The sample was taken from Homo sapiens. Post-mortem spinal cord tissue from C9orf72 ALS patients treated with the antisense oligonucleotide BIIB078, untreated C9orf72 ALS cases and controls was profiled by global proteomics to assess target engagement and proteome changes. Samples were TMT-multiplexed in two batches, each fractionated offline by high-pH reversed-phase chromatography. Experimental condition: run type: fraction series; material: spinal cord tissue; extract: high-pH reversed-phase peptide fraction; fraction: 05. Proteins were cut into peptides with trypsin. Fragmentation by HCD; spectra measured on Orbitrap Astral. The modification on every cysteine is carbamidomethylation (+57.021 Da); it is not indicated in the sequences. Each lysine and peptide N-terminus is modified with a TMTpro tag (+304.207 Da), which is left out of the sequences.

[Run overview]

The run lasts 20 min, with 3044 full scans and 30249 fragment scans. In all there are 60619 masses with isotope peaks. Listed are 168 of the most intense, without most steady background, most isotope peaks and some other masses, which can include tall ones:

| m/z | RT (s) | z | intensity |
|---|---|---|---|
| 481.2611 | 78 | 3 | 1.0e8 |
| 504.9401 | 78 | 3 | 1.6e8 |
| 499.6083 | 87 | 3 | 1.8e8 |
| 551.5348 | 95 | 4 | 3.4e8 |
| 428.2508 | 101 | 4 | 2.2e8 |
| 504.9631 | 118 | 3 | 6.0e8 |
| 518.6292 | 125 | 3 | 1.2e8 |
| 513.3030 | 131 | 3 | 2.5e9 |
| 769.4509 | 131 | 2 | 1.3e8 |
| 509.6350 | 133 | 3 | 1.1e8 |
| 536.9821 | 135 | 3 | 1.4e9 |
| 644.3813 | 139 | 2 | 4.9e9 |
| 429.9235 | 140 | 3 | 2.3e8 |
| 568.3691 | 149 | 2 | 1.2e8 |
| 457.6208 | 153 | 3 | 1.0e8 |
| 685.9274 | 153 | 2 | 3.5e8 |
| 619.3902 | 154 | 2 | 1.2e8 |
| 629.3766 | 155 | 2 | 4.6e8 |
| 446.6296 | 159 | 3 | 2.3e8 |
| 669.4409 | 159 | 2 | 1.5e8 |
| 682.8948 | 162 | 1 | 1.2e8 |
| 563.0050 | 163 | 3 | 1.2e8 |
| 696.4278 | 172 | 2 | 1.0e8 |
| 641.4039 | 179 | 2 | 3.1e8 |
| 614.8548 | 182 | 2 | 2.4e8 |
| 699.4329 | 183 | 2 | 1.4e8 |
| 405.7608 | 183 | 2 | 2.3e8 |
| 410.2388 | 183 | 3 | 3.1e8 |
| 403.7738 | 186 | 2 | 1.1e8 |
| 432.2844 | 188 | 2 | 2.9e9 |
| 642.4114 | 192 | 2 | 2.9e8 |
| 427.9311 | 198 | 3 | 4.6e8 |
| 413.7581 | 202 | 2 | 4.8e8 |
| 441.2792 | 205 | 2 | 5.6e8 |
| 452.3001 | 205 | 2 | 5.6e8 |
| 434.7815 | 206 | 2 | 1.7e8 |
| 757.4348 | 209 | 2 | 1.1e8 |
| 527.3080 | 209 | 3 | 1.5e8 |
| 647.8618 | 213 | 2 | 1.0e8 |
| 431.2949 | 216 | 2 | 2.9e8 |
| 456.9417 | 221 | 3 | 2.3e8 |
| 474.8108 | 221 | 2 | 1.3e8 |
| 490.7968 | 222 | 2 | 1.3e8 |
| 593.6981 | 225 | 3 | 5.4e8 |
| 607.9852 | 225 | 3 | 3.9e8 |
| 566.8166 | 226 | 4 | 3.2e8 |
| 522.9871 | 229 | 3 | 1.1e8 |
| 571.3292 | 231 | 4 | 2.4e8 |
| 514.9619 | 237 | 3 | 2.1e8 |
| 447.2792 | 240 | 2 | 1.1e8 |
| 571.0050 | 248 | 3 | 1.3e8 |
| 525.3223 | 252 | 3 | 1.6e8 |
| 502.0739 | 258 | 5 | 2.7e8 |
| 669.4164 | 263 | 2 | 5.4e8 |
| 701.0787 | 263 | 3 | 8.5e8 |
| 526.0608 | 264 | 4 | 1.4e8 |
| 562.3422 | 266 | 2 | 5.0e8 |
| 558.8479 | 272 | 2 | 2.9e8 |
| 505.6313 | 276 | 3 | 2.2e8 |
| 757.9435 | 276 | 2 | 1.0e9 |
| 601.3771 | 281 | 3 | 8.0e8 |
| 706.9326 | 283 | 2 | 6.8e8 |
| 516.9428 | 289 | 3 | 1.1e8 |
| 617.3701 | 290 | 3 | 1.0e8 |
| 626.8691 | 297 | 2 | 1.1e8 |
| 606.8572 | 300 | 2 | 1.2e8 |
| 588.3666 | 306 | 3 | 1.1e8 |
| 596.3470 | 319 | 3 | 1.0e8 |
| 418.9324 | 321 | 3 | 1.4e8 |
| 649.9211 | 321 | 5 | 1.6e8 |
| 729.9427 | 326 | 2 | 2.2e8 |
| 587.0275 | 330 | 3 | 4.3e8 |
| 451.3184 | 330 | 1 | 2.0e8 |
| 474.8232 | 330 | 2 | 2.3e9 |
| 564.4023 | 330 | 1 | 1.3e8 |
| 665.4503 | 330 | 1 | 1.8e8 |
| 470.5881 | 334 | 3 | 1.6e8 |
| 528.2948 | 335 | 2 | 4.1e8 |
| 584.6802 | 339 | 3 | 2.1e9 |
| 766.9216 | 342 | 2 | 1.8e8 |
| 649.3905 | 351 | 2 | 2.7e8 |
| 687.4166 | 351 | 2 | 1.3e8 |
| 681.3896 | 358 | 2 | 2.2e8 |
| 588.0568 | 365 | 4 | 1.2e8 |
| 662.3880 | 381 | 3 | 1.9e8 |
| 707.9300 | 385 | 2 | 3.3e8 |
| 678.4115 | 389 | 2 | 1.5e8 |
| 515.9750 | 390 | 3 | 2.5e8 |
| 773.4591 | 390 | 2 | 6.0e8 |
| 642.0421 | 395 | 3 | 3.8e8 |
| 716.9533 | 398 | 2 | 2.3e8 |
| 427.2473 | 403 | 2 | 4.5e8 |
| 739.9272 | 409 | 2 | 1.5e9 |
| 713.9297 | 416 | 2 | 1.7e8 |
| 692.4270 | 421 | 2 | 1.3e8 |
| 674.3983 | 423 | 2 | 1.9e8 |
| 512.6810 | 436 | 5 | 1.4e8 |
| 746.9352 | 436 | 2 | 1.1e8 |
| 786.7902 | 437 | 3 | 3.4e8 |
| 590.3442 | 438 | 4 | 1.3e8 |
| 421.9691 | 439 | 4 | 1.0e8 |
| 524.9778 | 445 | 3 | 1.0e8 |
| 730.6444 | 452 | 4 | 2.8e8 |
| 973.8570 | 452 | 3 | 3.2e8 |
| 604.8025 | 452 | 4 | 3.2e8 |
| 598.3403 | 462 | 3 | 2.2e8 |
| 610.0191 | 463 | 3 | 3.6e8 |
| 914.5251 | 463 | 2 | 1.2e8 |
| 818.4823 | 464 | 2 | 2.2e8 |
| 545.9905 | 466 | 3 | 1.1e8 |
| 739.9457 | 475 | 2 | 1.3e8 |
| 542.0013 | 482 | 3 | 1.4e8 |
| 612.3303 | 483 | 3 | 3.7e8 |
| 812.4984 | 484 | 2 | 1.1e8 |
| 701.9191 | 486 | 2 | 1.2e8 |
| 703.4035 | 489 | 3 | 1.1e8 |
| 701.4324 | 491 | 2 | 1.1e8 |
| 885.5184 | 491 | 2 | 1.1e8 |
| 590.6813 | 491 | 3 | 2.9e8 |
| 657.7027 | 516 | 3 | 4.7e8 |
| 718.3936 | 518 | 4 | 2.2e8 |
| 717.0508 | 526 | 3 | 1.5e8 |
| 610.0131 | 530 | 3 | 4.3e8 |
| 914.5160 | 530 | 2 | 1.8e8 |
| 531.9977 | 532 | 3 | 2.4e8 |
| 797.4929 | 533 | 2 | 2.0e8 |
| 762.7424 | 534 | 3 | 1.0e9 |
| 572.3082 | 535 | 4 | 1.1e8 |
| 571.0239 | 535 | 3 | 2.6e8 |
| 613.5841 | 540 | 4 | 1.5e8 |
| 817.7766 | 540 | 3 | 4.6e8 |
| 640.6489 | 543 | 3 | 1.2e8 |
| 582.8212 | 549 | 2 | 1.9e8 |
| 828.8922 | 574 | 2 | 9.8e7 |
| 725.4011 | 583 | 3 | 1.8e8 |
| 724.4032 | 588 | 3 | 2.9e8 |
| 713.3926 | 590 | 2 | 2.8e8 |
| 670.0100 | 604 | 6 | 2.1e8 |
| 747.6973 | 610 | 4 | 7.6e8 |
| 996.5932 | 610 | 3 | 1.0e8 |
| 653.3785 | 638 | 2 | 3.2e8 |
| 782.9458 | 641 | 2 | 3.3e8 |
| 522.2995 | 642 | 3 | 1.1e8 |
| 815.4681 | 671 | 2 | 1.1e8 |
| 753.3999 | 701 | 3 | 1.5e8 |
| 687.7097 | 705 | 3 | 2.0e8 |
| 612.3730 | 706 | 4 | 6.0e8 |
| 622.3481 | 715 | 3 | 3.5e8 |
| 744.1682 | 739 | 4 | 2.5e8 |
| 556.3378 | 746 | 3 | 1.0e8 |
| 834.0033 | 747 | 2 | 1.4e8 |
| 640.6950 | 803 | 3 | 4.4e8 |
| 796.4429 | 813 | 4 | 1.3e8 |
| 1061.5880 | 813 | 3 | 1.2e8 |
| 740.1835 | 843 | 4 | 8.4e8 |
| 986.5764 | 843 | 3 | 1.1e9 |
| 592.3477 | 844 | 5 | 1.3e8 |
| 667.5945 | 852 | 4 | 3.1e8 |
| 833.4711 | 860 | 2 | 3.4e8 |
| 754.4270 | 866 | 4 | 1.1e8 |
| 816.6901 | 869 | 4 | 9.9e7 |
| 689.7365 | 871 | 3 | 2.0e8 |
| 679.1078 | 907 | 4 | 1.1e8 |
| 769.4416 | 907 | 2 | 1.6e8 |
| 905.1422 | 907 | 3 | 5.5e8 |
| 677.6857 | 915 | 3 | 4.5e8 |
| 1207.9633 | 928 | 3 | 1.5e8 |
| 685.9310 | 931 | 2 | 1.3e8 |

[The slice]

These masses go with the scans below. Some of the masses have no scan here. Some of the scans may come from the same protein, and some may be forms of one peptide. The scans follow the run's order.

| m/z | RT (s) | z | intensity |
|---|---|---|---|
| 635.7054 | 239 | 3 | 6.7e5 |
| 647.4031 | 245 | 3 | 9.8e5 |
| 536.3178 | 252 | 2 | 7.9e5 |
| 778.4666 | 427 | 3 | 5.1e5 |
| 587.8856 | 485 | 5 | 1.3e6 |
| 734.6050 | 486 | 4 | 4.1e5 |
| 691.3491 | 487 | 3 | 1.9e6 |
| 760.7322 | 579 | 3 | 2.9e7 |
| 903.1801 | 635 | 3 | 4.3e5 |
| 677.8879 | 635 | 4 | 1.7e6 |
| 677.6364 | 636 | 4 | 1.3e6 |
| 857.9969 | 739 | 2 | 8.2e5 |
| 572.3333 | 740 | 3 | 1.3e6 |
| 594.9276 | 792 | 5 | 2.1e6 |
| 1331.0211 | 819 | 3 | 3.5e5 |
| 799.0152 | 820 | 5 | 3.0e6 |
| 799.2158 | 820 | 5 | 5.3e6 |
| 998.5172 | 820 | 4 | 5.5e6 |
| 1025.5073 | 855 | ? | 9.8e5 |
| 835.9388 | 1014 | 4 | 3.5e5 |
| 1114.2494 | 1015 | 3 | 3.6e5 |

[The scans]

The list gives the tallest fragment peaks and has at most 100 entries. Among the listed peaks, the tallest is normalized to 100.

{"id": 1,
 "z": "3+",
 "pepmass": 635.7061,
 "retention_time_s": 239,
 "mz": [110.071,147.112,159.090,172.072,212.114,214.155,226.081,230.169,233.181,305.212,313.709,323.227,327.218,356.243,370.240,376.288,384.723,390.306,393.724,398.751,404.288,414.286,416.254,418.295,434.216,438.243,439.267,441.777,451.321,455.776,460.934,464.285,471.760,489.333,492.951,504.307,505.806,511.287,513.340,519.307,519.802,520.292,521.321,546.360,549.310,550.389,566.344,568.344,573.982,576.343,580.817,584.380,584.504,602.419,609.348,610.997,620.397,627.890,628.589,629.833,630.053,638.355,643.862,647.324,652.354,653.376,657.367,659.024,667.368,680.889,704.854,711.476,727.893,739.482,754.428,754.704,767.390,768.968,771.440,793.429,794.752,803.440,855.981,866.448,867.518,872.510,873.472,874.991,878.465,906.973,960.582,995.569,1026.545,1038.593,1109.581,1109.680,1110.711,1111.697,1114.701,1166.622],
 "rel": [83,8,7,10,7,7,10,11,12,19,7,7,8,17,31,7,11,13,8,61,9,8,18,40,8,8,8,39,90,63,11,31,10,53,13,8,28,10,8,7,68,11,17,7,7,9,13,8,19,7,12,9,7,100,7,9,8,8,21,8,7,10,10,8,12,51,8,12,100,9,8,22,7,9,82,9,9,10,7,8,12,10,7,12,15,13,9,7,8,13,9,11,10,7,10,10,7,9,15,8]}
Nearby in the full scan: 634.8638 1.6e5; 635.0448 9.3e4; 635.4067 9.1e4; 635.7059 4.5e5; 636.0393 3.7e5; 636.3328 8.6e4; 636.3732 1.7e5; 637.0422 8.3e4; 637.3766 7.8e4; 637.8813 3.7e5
Hits:
1. IALHGNQITSDK - confident
From: Fibromodulin (FMOD, Q06828)
Peak labels: imm H = 110.071, GN internal = 172.072, intact tag = 305.212, b4 2+ = 370.240, a1 = 390.306, b5 2+ = 398.751, b1 = 418.295, y1 = 451.321, b6 2+ = 455.776, b2 = 489.333, b7-NH3 2+ = 511.287, b7 2+ = 519.802, y2-NH3 = 549.310, y2 = 566.344, b8 2+ = 576.343, b3 = 602.419, y9 2+ = 652.354, y3 = 653.376, a4 = 711.476, b11 2+ = 727.893, b4 = 739.482, y4 = 754.428, y5 = 867.518, y6 = 995.569, b7 = 1038.593, y8 = 1166.622

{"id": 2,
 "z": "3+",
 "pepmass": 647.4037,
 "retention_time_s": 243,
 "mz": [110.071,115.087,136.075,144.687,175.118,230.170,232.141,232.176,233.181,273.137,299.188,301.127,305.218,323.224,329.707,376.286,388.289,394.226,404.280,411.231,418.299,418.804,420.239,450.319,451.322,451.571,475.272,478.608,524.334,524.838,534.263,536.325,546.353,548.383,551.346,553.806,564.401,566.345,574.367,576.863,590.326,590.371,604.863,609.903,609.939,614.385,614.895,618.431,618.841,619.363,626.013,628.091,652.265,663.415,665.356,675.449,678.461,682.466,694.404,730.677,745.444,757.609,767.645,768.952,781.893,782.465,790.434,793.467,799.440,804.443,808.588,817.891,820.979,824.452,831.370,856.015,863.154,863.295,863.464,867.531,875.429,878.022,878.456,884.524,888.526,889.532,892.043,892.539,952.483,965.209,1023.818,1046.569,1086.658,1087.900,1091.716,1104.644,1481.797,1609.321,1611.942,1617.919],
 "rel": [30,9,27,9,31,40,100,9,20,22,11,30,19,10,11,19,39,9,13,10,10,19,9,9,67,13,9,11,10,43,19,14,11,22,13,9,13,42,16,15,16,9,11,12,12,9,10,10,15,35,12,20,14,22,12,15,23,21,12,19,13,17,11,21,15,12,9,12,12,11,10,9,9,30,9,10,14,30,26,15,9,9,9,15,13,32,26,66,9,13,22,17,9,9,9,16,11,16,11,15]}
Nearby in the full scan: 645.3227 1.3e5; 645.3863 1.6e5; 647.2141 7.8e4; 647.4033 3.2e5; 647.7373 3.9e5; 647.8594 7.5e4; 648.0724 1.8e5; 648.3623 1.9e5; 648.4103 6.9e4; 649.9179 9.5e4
Hits:
1. VKPDVVQDK - confident
From: RRP15-like protein (RRP15, Q9Y3B9)
Peak labels: a1 = 376.286, b1 = 404.280, b2 2+ = 418.804, y1 = 451.322, b4 2+ = 524.838, y2 = 566.345, b5 2+ = 574.367, b6-H2O 2+ = 614.895, y3 = 694.404, b8 2+ = 745.444, y8 2+ = 768.952, y4 = 793.467, a2 = 808.588, y5 = 892.539

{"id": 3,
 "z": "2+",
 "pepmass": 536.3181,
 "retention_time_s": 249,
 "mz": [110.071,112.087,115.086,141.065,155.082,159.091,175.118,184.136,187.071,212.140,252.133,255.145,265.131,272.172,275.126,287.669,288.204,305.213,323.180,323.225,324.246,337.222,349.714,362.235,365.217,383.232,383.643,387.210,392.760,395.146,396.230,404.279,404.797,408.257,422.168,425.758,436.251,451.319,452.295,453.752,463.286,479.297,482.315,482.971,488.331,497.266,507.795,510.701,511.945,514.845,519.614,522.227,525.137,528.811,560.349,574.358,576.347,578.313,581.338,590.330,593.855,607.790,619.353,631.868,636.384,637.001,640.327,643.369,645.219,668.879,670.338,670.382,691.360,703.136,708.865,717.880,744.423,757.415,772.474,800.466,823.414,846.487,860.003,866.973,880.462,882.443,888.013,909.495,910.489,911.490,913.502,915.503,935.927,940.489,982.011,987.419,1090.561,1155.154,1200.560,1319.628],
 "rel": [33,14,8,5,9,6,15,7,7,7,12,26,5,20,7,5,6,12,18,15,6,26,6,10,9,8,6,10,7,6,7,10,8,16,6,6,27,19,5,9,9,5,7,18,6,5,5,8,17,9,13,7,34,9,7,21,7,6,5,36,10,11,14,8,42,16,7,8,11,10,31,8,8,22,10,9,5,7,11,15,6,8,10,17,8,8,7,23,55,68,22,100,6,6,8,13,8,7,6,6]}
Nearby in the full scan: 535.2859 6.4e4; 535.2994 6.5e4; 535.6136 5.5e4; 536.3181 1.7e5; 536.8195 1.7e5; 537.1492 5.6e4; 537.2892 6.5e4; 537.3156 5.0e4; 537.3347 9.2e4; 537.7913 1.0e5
Hits:
1. MPGPLPR - likely
From: Fibromodulin (FMOD, Q06828), if the peptide is right
Peak labels: imm R-NH3 = 112.087, y1 = 175.118, y2-NH3 = 255.145, y2 = 272.172, intact tag = 305.213, a1 = 408.257, b1 = 436.251, b3 = 590.330, y6-NH3 = 619.353, y6 = 636.384, a5 = 772.474, b5 = 800.466

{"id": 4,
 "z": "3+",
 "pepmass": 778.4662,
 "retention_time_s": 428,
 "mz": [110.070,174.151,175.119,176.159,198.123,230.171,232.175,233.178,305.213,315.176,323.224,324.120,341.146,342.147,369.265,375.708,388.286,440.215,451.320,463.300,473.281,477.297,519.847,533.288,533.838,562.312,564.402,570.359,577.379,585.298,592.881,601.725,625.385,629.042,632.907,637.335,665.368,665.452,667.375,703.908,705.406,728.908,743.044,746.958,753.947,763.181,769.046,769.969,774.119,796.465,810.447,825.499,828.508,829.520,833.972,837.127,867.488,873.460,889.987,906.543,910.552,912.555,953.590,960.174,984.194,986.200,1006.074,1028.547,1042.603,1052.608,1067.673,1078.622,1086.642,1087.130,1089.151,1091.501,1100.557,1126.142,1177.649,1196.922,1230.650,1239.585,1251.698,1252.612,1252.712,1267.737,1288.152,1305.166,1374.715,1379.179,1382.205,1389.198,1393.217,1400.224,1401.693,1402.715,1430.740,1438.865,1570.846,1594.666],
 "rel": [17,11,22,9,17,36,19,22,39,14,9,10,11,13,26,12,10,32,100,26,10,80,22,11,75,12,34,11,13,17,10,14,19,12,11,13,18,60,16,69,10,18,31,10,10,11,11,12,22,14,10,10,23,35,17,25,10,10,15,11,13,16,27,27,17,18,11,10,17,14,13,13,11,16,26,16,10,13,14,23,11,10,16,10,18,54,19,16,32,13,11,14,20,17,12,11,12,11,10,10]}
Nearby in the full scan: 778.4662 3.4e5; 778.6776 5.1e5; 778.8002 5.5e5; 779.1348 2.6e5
Hits:
1. KSELPQDVYTIK - confident
From: Serine/threonine-protein phosphatase 2A 56 kDa regulatory subunit delta isoform (PPP2R5D, Q14738)
Peak labels: intact tag = 305.213, PQD internal = 341.146, b1 2+ = 369.265, PQDV internal = 440.215, y1 = 451.320, b3 2+ = 477.297, b4 2+ = 533.838, y2 = 564.402, y3 = 665.452, b7 2+ = 703.908, y4 = 828.508, y5-NH3 = 910.552, b3 = 953.590, y6 = 1042.603, y8 = 1267.737

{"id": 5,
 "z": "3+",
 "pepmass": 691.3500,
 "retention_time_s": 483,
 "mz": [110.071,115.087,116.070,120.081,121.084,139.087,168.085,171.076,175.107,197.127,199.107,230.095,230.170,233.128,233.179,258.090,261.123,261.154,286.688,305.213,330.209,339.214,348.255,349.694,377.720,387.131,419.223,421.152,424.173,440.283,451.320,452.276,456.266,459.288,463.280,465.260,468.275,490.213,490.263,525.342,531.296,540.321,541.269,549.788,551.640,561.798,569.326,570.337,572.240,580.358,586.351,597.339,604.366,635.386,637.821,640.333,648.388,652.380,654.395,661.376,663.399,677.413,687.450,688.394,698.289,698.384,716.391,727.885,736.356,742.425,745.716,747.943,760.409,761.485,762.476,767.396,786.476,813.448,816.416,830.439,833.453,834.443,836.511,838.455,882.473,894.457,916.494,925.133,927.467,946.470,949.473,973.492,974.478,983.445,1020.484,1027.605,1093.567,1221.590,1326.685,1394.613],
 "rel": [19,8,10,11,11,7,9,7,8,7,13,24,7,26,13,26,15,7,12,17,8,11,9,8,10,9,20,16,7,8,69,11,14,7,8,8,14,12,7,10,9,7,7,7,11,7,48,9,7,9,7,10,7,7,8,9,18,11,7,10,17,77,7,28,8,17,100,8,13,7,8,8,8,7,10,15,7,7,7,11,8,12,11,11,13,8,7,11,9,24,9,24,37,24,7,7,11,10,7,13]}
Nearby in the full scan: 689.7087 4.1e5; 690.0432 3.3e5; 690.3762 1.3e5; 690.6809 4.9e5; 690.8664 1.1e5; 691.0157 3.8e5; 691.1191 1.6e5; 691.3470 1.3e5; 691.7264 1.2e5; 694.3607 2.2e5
Hits: no reliable match

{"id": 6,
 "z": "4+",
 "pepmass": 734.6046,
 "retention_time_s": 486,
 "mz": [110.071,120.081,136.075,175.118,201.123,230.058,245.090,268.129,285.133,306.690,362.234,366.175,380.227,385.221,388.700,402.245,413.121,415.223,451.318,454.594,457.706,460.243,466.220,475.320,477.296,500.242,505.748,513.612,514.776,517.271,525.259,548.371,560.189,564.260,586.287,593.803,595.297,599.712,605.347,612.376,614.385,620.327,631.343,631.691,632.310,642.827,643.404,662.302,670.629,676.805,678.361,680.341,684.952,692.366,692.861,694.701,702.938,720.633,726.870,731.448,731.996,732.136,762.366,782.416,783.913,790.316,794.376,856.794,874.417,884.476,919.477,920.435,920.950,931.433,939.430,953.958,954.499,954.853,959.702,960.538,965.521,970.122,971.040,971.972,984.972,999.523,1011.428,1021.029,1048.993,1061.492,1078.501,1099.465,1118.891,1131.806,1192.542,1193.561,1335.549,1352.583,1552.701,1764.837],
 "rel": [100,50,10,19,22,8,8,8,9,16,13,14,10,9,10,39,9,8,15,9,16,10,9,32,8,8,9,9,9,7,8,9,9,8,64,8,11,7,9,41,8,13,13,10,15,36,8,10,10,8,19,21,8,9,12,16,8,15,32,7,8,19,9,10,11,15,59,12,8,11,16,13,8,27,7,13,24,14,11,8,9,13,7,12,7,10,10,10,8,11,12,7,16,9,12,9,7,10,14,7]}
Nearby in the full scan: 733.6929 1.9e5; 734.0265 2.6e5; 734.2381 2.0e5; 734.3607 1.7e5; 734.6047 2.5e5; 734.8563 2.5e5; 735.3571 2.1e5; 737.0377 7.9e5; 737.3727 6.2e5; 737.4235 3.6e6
Hits:
1. GIHFCHDLVSLCNFHNYDNLR - confident
From: Glutaminase kidney isoform, mitochondrial (GLS, O94925)
Peak labels: imm H = 110.071, imm F = 120.081, imm Y = 136.075, y1 = 175.118, SL internal = 201.123, HF internal = 285.133, b3 2+ = 306.690, b1 = 362.234, HDL internal = 366.175, b4 2+ = 380.227, y3-NH3 = 385.221, y3 = 402.245, CHD internal = 413.121, y7-NH3 2+ = 457.706, b5 2+ = 460.243, y7 2+ = 466.220, b2 = 475.320, y4-NH3 = 500.242, y4 = 517.271, FCHD internal = 560.189, b7 2+ = 586.287, b3 = 612.376, b8 2+ = 642.827, y10 2+ = 676.805, y5 = 680.341, b9 2+ = 692.366, b9 2+ isotope = 692.861, b10-H2O 2+ = 726.870, y6 = 794.376, y14-NH3 2+ = 874.417, b5 = 919.477, b13-H2O 2+ = 920.435, b13-NH3 2+ = 920.950, y7 = 931.433, y8-NH3 = 1061.492, y8 = 1078.501, y9 = 1192.542, y10-NH3 = 1335.549, y10 = 1352.583, y12 = 1552.701, y14 = 1764.837

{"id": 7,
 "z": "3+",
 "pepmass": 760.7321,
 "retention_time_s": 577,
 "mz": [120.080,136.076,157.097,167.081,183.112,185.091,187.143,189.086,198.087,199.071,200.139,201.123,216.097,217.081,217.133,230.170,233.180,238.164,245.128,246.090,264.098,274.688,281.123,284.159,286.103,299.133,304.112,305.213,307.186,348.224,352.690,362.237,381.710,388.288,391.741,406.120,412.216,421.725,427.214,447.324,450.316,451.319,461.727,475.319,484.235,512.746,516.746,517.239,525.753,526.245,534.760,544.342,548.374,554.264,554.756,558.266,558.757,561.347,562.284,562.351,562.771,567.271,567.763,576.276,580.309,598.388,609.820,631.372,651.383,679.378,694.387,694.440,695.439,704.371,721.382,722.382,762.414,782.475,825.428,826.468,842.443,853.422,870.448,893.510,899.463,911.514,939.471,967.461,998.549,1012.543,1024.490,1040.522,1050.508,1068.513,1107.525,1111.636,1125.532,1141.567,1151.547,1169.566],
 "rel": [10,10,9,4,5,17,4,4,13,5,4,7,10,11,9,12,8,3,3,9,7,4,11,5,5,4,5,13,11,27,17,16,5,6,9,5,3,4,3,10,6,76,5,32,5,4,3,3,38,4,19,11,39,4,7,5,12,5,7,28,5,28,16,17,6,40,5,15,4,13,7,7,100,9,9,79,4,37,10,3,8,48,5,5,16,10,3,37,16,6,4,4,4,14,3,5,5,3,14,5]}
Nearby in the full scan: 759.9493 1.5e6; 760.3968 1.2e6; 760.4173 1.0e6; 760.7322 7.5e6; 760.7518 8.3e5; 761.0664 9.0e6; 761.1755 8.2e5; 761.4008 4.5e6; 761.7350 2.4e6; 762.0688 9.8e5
Hits:
1. GISCMNTTLSESPFK - confident
From: Inorganic pyrophosphatase (PPA1, Q15181)
Peak labels: imm F = 120.080, SP-CO internal = 157.097, SP-H2O internal = 167.081, IS-H2O internal = 183.112, SP internal = 185.091, SE-CO internal = 189.086, NT-H2O internal = 198.087, SE-H2O internal = 199.071, IS internal = 201.123, NT internal = 216.097, SE internal = 217.081, PF-CO internal = 217.133, PF internal = 245.128, MN internal = 246.090, SES-H2O internal = 286.103, SES internal = 304.112, intact tag = 305.213, y3 2+ = 348.224, b1 = 362.237, y4 2+ = 391.741, CMN internal = 406.120, a2 = 447.324, y1 = 451.319, b2 = 475.319, b3-H2O = 544.342, b3 = 562.351, y2 = 598.388, a4 = 694.387, y3 = 695.439, b4-H2O = 704.371, b4 = 722.382, y4 = 782.475, a5 = 825.428, b5 = 853.422, y5-H2O = 893.510, y5 = 911.514, a6 = 939.471, b6 = 967.461, y6 = 998.549, a7 = 1040.522, b7-H2O = 1050.508, b7 = 1068.513, y7 = 1111.636, a8 = 1141.567, b8-H2O = 1151.547, b8 = 1169.566

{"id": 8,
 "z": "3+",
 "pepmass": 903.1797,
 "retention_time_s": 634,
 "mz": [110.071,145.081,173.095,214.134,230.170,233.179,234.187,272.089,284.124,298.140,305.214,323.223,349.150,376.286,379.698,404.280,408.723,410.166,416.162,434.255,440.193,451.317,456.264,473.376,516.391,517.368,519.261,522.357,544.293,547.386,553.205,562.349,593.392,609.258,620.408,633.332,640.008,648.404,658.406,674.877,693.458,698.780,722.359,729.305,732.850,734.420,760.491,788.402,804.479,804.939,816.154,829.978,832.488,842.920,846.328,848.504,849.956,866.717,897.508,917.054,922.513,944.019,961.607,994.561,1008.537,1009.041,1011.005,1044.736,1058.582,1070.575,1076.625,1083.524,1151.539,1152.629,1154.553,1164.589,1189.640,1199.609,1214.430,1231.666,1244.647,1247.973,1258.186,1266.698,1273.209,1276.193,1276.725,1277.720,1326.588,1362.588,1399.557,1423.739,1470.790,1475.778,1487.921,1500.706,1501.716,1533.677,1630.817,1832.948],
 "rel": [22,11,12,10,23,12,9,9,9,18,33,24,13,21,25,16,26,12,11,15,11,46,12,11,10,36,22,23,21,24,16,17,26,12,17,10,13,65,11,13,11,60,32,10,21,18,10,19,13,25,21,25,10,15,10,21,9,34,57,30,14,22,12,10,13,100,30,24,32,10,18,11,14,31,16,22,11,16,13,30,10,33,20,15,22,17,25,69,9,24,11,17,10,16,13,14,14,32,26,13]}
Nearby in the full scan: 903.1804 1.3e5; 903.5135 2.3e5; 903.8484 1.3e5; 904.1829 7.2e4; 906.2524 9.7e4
Hits:
1. VIMIVTDGRPQDSVAEVAAK - confident
From: Matrilin-2 (MATN2, O00339)
Peak labels: intact tag = 305.214, a1 = 376.286, b1 = 404.280, y1 = 451.317, b2 = 517.368, y2 = 522.357, y3 = 593.392, a3 = 620.408, b3 = 648.404, y5-NH3 = 804.479, b13-H2O 2+ = 849.956, prec-NH3 3+ = 897.508, b15 2+ = 944.019, b6 = 961.607, b16 2+ = 1008.537, b7 = 1076.625, y19 2+ = 1152.629

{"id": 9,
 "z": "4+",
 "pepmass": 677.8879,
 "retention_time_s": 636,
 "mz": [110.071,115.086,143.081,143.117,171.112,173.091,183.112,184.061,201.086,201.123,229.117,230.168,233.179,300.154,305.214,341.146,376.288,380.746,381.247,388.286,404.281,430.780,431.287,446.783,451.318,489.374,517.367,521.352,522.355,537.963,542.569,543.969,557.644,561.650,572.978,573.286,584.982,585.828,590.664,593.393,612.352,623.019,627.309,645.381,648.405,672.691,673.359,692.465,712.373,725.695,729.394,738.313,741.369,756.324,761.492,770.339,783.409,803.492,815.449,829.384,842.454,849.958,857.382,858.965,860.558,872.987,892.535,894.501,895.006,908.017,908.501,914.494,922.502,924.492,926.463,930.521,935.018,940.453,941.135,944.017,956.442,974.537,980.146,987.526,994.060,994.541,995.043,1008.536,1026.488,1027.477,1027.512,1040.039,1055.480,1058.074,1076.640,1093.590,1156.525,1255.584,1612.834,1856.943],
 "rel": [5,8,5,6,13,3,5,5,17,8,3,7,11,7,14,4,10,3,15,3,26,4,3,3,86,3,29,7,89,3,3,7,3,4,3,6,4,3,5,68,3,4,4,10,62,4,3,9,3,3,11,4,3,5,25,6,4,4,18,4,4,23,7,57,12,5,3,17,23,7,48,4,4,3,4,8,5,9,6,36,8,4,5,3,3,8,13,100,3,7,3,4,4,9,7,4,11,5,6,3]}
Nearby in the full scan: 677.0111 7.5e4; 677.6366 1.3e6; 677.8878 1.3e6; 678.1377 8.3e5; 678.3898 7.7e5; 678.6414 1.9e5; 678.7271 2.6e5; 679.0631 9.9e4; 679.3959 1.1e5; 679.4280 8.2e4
Hits:
1. VIMIVTDGRPQDSVAEVAAK picked at isotope +1 - confident
From: Matrilin-2 (MATN2, O00339)
Peak labels: AA-CO internal = 115.086, AA internal = 143.081, VA-CO internal = 143.117, VA internal = 171.112, AE-CO internal = 173.091, VT-H2O internal = 183.112, AE internal = 201.086, VT internal = 201.123, EV internal = 229.117, VAE internal = 300.154, intact tag = 305.214, PQD internal = 341.146, a1 = 376.288, b1 = 404.281, y1 = 451.318, a2 = 489.374, b2 = 517.367, y2 = 522.355, y3 = 593.393, b9 2+ = 645.381, b3 = 648.405, y4 = 692.465, b4 = 761.492, y5-H2O = 803.492, b12 2+ = 815.449, b13-H2O 2+ = 849.958, b13 2+ = 858.965, b5 = 860.558, y6 = 892.535, b14 2+ = 908.501, y15 2+ = 924.492, b15-H2O 2+ = 935.018, b15 2+ = 944.017, b16 2+ = 1008.536, b17 2+ = 1058.074, b7 = 1076.640, b18 2+ = 1093.590

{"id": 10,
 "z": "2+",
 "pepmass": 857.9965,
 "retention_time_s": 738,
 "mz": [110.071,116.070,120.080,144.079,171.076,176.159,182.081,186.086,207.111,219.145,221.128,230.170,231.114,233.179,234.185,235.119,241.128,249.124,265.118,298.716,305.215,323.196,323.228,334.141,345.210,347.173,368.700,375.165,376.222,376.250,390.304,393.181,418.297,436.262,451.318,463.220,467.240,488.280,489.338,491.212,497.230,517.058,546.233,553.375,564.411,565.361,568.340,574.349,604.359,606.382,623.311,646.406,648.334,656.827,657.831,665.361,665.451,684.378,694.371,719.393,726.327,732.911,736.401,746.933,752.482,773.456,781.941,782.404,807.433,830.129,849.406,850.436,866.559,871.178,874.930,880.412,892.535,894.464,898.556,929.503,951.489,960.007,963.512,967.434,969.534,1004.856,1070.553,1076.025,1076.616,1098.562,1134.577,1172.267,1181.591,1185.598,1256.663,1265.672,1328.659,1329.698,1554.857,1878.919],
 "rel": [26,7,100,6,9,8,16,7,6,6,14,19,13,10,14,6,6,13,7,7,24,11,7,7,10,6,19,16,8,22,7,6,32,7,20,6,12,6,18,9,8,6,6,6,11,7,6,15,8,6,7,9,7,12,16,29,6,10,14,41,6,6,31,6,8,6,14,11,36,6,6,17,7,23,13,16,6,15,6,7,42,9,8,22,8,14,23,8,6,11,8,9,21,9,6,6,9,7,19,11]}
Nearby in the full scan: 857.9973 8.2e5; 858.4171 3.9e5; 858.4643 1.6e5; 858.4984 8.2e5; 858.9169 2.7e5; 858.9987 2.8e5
Hits:
1. ALDDMISTLK - probable
From: T-complex protein 1 subunit gamma (CCT3, P49368)
Peak labels: intact tag = 305.215, b1 = 376.250, y1 = 451.318, b2 = 489.338, y2 = 564.411, b3 = 604.359, y3 = 665.451, b4 = 719.393, y4 = 752.482, b5 = 850.436, b6 = 963.512

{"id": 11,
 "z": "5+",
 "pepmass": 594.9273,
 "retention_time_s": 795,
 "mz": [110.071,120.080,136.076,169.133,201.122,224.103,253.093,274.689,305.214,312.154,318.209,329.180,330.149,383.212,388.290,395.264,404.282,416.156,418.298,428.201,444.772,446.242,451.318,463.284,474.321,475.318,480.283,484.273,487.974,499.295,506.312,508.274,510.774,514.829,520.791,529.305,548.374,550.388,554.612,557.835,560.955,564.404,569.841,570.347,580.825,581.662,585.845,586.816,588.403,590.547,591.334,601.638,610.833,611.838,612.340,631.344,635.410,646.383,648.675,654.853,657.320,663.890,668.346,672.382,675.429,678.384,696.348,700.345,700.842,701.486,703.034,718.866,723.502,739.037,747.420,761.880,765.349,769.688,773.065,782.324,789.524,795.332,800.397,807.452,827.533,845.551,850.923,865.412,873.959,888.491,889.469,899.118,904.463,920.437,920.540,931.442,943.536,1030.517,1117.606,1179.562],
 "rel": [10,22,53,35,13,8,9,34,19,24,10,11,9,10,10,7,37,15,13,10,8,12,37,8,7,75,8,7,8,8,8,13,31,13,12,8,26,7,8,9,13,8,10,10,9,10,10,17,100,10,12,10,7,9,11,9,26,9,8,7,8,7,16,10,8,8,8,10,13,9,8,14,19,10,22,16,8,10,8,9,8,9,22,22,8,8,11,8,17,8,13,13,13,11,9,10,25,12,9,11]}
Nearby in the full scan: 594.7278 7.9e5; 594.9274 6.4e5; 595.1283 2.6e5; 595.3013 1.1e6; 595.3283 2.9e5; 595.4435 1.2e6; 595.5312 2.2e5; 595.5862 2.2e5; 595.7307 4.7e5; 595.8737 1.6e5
Hits:
1. VALIGSPVDLTYTYDHLGDSPK picked at isotope +1 - confident
From: NADH-ubiquinone oxidoreductase 75 kDa subunit, mitochondrial (NDUFS1, P28331)
Peak labels: imm H = 110.071, imm Y = 136.076, y2 2+ = 274.689, intact tag = 305.214, PVD internal = 312.154, y3 2+ = 318.209, b1 = 404.282, YDH internal = 416.156, y1 = 451.318, b2 = 475.318, y7-NH3 2+ = 520.791, y7 2+ = 529.305, y2 = 548.374, y8 2+ = 586.816, b3 = 588.403, prec-NH3 5+ = 591.334, y3 = 635.410, y9 2+ = 668.346, b4 = 701.486, y10 2+ = 718.866, y11 2+ = 800.397, y5 = 807.452, b6-H2O = 827.533, b6 = 845.551, y12 2+ = 850.923, y6 = 920.540

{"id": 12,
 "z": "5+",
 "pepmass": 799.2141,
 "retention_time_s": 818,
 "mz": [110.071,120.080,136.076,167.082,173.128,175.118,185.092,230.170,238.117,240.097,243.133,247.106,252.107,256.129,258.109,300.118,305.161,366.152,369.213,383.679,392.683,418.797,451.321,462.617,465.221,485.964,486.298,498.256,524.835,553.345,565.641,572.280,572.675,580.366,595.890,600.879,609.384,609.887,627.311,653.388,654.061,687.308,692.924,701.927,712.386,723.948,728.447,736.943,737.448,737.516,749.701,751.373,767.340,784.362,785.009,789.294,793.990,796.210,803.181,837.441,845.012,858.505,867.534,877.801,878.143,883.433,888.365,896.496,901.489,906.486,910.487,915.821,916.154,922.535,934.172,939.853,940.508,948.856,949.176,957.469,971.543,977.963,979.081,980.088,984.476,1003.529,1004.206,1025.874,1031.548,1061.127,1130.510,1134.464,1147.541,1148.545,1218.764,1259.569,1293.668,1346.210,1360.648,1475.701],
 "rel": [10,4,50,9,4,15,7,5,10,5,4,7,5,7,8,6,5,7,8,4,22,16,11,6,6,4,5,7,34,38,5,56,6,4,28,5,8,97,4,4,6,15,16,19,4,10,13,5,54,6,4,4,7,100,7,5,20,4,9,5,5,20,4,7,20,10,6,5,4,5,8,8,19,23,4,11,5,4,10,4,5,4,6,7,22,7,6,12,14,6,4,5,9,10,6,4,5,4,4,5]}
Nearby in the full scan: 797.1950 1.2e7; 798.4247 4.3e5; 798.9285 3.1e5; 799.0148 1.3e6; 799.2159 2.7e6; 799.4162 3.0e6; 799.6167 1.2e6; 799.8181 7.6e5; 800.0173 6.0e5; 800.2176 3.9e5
Hits:
1. KVPDGLPSALEQLYMEHNNVYTVPDSYFR picked at isotope +1 - likely
2. KVPDGLPSALEQLYMEHN[+0.9840]NVYTVPDSYFR - unlikely
From: Fibromodulin (FMOD, Q06828)
Peak labels, assuming the first: imm H = 110.071, imm F = 120.080, imm Y = 136.076, PS-H2O internal = 167.082, y1 = 175.118, PS internal = 185.092, PSA-H2O internal = 238.117, EQ-H2O internal = 240.097, LE internal = 243.133, HN internal = 252.107, PSA internal = 256.129, EQ internal = 258.109, PDS internal = 300.118, y2-NH3 = 305.161, HNN internal = 366.152, LPSA internal = 369.213, y6-H2O 2+ = 383.679, y6 2+ = 392.683, b2 2+ = 418.797, HNNV internal = 465.221, PSALE internal = 498.256, b4 2+ = 524.835, b5 2+ = 553.345, y4 = 572.280, b6-H2O 2+ = 600.879, b6 2+ = 609.887, y5 = 687.308, b8-H2O 2+ = 692.924, b8 2+ = 701.927, b9-H2O 2+ = 728.447, b9 2+ = 737.448, b1 = 737.516, y6-NH3 = 767.340, y6 = 784.362, b10 2+ = 793.990, b11 2+ = 858.505, b18 3+ = 877.801, b18 3+ isotope = 878.143, y7 = 883.433, b19 3+ = 915.821, b19 3+ isotope = 916.154, b12 2+ = 922.535, b20 3+ = 948.856, b13 2+ = 979.081, y8 = 984.476, y9-NH3 = 1130.510, y9 = 1147.541, y9 isotope = 1148.545, b6 = 1218.764, y20 2+ = 1259.569, y11 = 1360.648

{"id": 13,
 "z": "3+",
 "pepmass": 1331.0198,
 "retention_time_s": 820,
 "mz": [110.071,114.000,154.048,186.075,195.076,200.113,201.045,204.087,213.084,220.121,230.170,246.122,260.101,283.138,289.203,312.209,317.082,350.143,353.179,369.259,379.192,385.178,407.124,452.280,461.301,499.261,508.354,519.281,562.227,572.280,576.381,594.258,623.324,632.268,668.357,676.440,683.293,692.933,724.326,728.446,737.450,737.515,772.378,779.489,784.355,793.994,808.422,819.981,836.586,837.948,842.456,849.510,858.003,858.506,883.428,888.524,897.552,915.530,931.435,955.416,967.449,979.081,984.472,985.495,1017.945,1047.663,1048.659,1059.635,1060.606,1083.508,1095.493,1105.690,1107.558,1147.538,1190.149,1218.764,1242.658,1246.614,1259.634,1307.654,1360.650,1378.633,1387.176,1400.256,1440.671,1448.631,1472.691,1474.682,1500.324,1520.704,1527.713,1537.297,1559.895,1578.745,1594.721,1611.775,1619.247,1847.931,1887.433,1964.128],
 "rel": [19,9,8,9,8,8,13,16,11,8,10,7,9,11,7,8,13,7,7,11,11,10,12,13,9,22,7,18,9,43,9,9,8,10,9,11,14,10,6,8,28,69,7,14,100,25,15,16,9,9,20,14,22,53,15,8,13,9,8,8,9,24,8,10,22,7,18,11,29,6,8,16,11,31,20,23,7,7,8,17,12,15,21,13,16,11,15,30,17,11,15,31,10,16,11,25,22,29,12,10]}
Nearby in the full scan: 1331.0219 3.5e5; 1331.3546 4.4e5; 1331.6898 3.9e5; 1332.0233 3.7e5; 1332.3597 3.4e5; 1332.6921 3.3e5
Hits:
1. KVPDGLPSALEQLYMEHNNVYTVPDSYFR - confident
From: Fibromodulin (FMOD, Q06828)
Peak labels: imm H = 110.071, b1 2+ = 369.259, y4 = 572.280, b8-H2O 2+ = 692.933, b9-H2O 2+ = 728.446, b9 2+ = 737.450, b1 = 737.515, y6 = 784.355, b10 2+ = 793.994, b2 = 836.586, b11-H2O 2+ = 849.510, b11 2+ = 858.506, y7 = 883.428, y8-NH3 = 967.449, b13 2+ = 979.081, y8 = 984.472, y16 2+ = 1017.945, b4 = 1048.659, b14 2+ = 1060.606, b5 = 1105.690, y9 = 1147.538, b6 = 1218.764, y10 = 1246.614, y11 = 1360.650, y23-NH3 2+ = 1378.633, y23 2+ = 1387.176, y12 = 1474.682, y26-H2O 2+ = 1520.704, y13-NH3 = 1594.721, y13 = 1611.775, y28-NH3 2+ = 1619.247

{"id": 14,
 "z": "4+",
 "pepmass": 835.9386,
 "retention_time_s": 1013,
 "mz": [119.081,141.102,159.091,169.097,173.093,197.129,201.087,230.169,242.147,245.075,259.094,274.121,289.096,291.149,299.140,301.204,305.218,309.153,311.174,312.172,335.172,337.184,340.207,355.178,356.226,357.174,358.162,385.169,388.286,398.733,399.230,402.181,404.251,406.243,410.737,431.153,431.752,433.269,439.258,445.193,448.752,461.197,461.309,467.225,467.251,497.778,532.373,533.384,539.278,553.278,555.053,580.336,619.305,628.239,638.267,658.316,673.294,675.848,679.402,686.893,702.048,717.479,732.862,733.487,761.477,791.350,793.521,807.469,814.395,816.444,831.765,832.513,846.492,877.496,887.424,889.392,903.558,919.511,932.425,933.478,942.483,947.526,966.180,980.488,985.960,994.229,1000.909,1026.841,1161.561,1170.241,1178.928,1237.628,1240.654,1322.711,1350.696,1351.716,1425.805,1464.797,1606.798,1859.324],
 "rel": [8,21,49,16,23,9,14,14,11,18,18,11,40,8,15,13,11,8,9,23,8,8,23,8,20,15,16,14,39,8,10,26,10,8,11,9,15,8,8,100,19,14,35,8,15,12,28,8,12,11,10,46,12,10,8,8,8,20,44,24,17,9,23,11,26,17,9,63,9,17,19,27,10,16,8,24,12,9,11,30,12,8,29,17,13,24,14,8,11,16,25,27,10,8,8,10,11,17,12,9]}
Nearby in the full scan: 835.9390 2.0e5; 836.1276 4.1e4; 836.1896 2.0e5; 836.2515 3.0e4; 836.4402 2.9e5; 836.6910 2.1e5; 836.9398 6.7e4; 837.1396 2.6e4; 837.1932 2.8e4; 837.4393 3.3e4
Hits:
1. QFVQWDELLCQLEAATQVKPAEE - probable
From: Dynactin subunit 3 (DCTN3, O75935)
Peak labels: imm W = 159.091, y2-H2O = 259.094, DEL internal = 358.162, LCQ internal = 402.181, WDE internal = 431.153, b1 = 433.269, y5 2+ = 439.258, y4 = 445.193, b2 = 580.336, b3 = 679.402, b4 = 807.469, y5 = 877.496, b7 = 1237.628, a8 = 1322.711, b8 = 1350.696, b10-NH3 = 1606.798

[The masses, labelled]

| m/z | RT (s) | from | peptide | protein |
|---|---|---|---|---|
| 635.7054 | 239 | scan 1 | IALHGNQITSDK | FMOD |
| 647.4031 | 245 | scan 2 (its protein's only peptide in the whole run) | VKPDVVQDK | RRP15 (rests on one peptide) |
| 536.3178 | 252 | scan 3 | MPGPLPR (uncertain) | FMOD, if the peptide is right |
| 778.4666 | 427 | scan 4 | KSELPQDVYTIK | PPP2R5D |
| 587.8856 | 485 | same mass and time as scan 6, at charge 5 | GIHFCHDLVSLCNFHNYDNLR | GLS |
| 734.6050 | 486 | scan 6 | GIHFCHDLVSLCNFHNYDNLR | GLS |
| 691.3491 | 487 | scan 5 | unlabelled | - |
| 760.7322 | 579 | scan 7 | GISCMNTTLSESPFK | PPA1 |
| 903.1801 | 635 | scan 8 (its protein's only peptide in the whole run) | VIMIVTDGRPQDSVAEVAAK | MATN2 (rests on one peptide) |
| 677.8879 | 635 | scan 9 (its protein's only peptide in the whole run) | VIMIVTDGRPQDSVAEVAAK picked at isotope +1 | MATN2 (rests on one peptide) |
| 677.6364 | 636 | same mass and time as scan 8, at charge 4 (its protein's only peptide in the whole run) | VIMIVTDGRPQDSVAEVAAK | MATN2 (rests on one peptide) |
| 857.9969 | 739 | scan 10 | ALDDMISTLK | CCT3 |
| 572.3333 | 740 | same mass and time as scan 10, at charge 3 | ALDDMISTLK | CCT3 |
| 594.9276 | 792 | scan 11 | VALIGSPVDLTYTYDHLGDSPK picked at isotope +1 | NDUFS1 |
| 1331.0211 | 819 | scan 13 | KVPDGLPSALEQLYMEHNNVYTVPDSYFR | FMOD |
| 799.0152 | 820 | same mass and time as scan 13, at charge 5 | KVPDGLPSALEQLYMEHNNVYTVPDSYFR | FMOD |
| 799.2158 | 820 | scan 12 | KVPDGLPSALEQLYMEHNNVYTVPDSYFR picked at isotope +1 (uncertain) | FMOD |
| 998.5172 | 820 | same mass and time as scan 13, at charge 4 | KVPDGLPSALEQLYMEHNNVYTVPDSYFR | FMOD |
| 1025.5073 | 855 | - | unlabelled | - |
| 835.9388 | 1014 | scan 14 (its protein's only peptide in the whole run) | QFVQWDELLCQLEAATQVKPAEE | DCTN3 (rests on one peptide) |
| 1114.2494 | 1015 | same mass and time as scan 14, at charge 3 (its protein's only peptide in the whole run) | QFVQWDELLCQLEAATQVKPAEE | DCTN3 (rests on one peptide) |

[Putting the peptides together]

- Scans 1, 12 and 13: 2 peptides of Fibromodulin (FMOD, Q06828). These scans cover residues 134-145 and 237-265 of its 376 residues. Scan 3 may belong here too.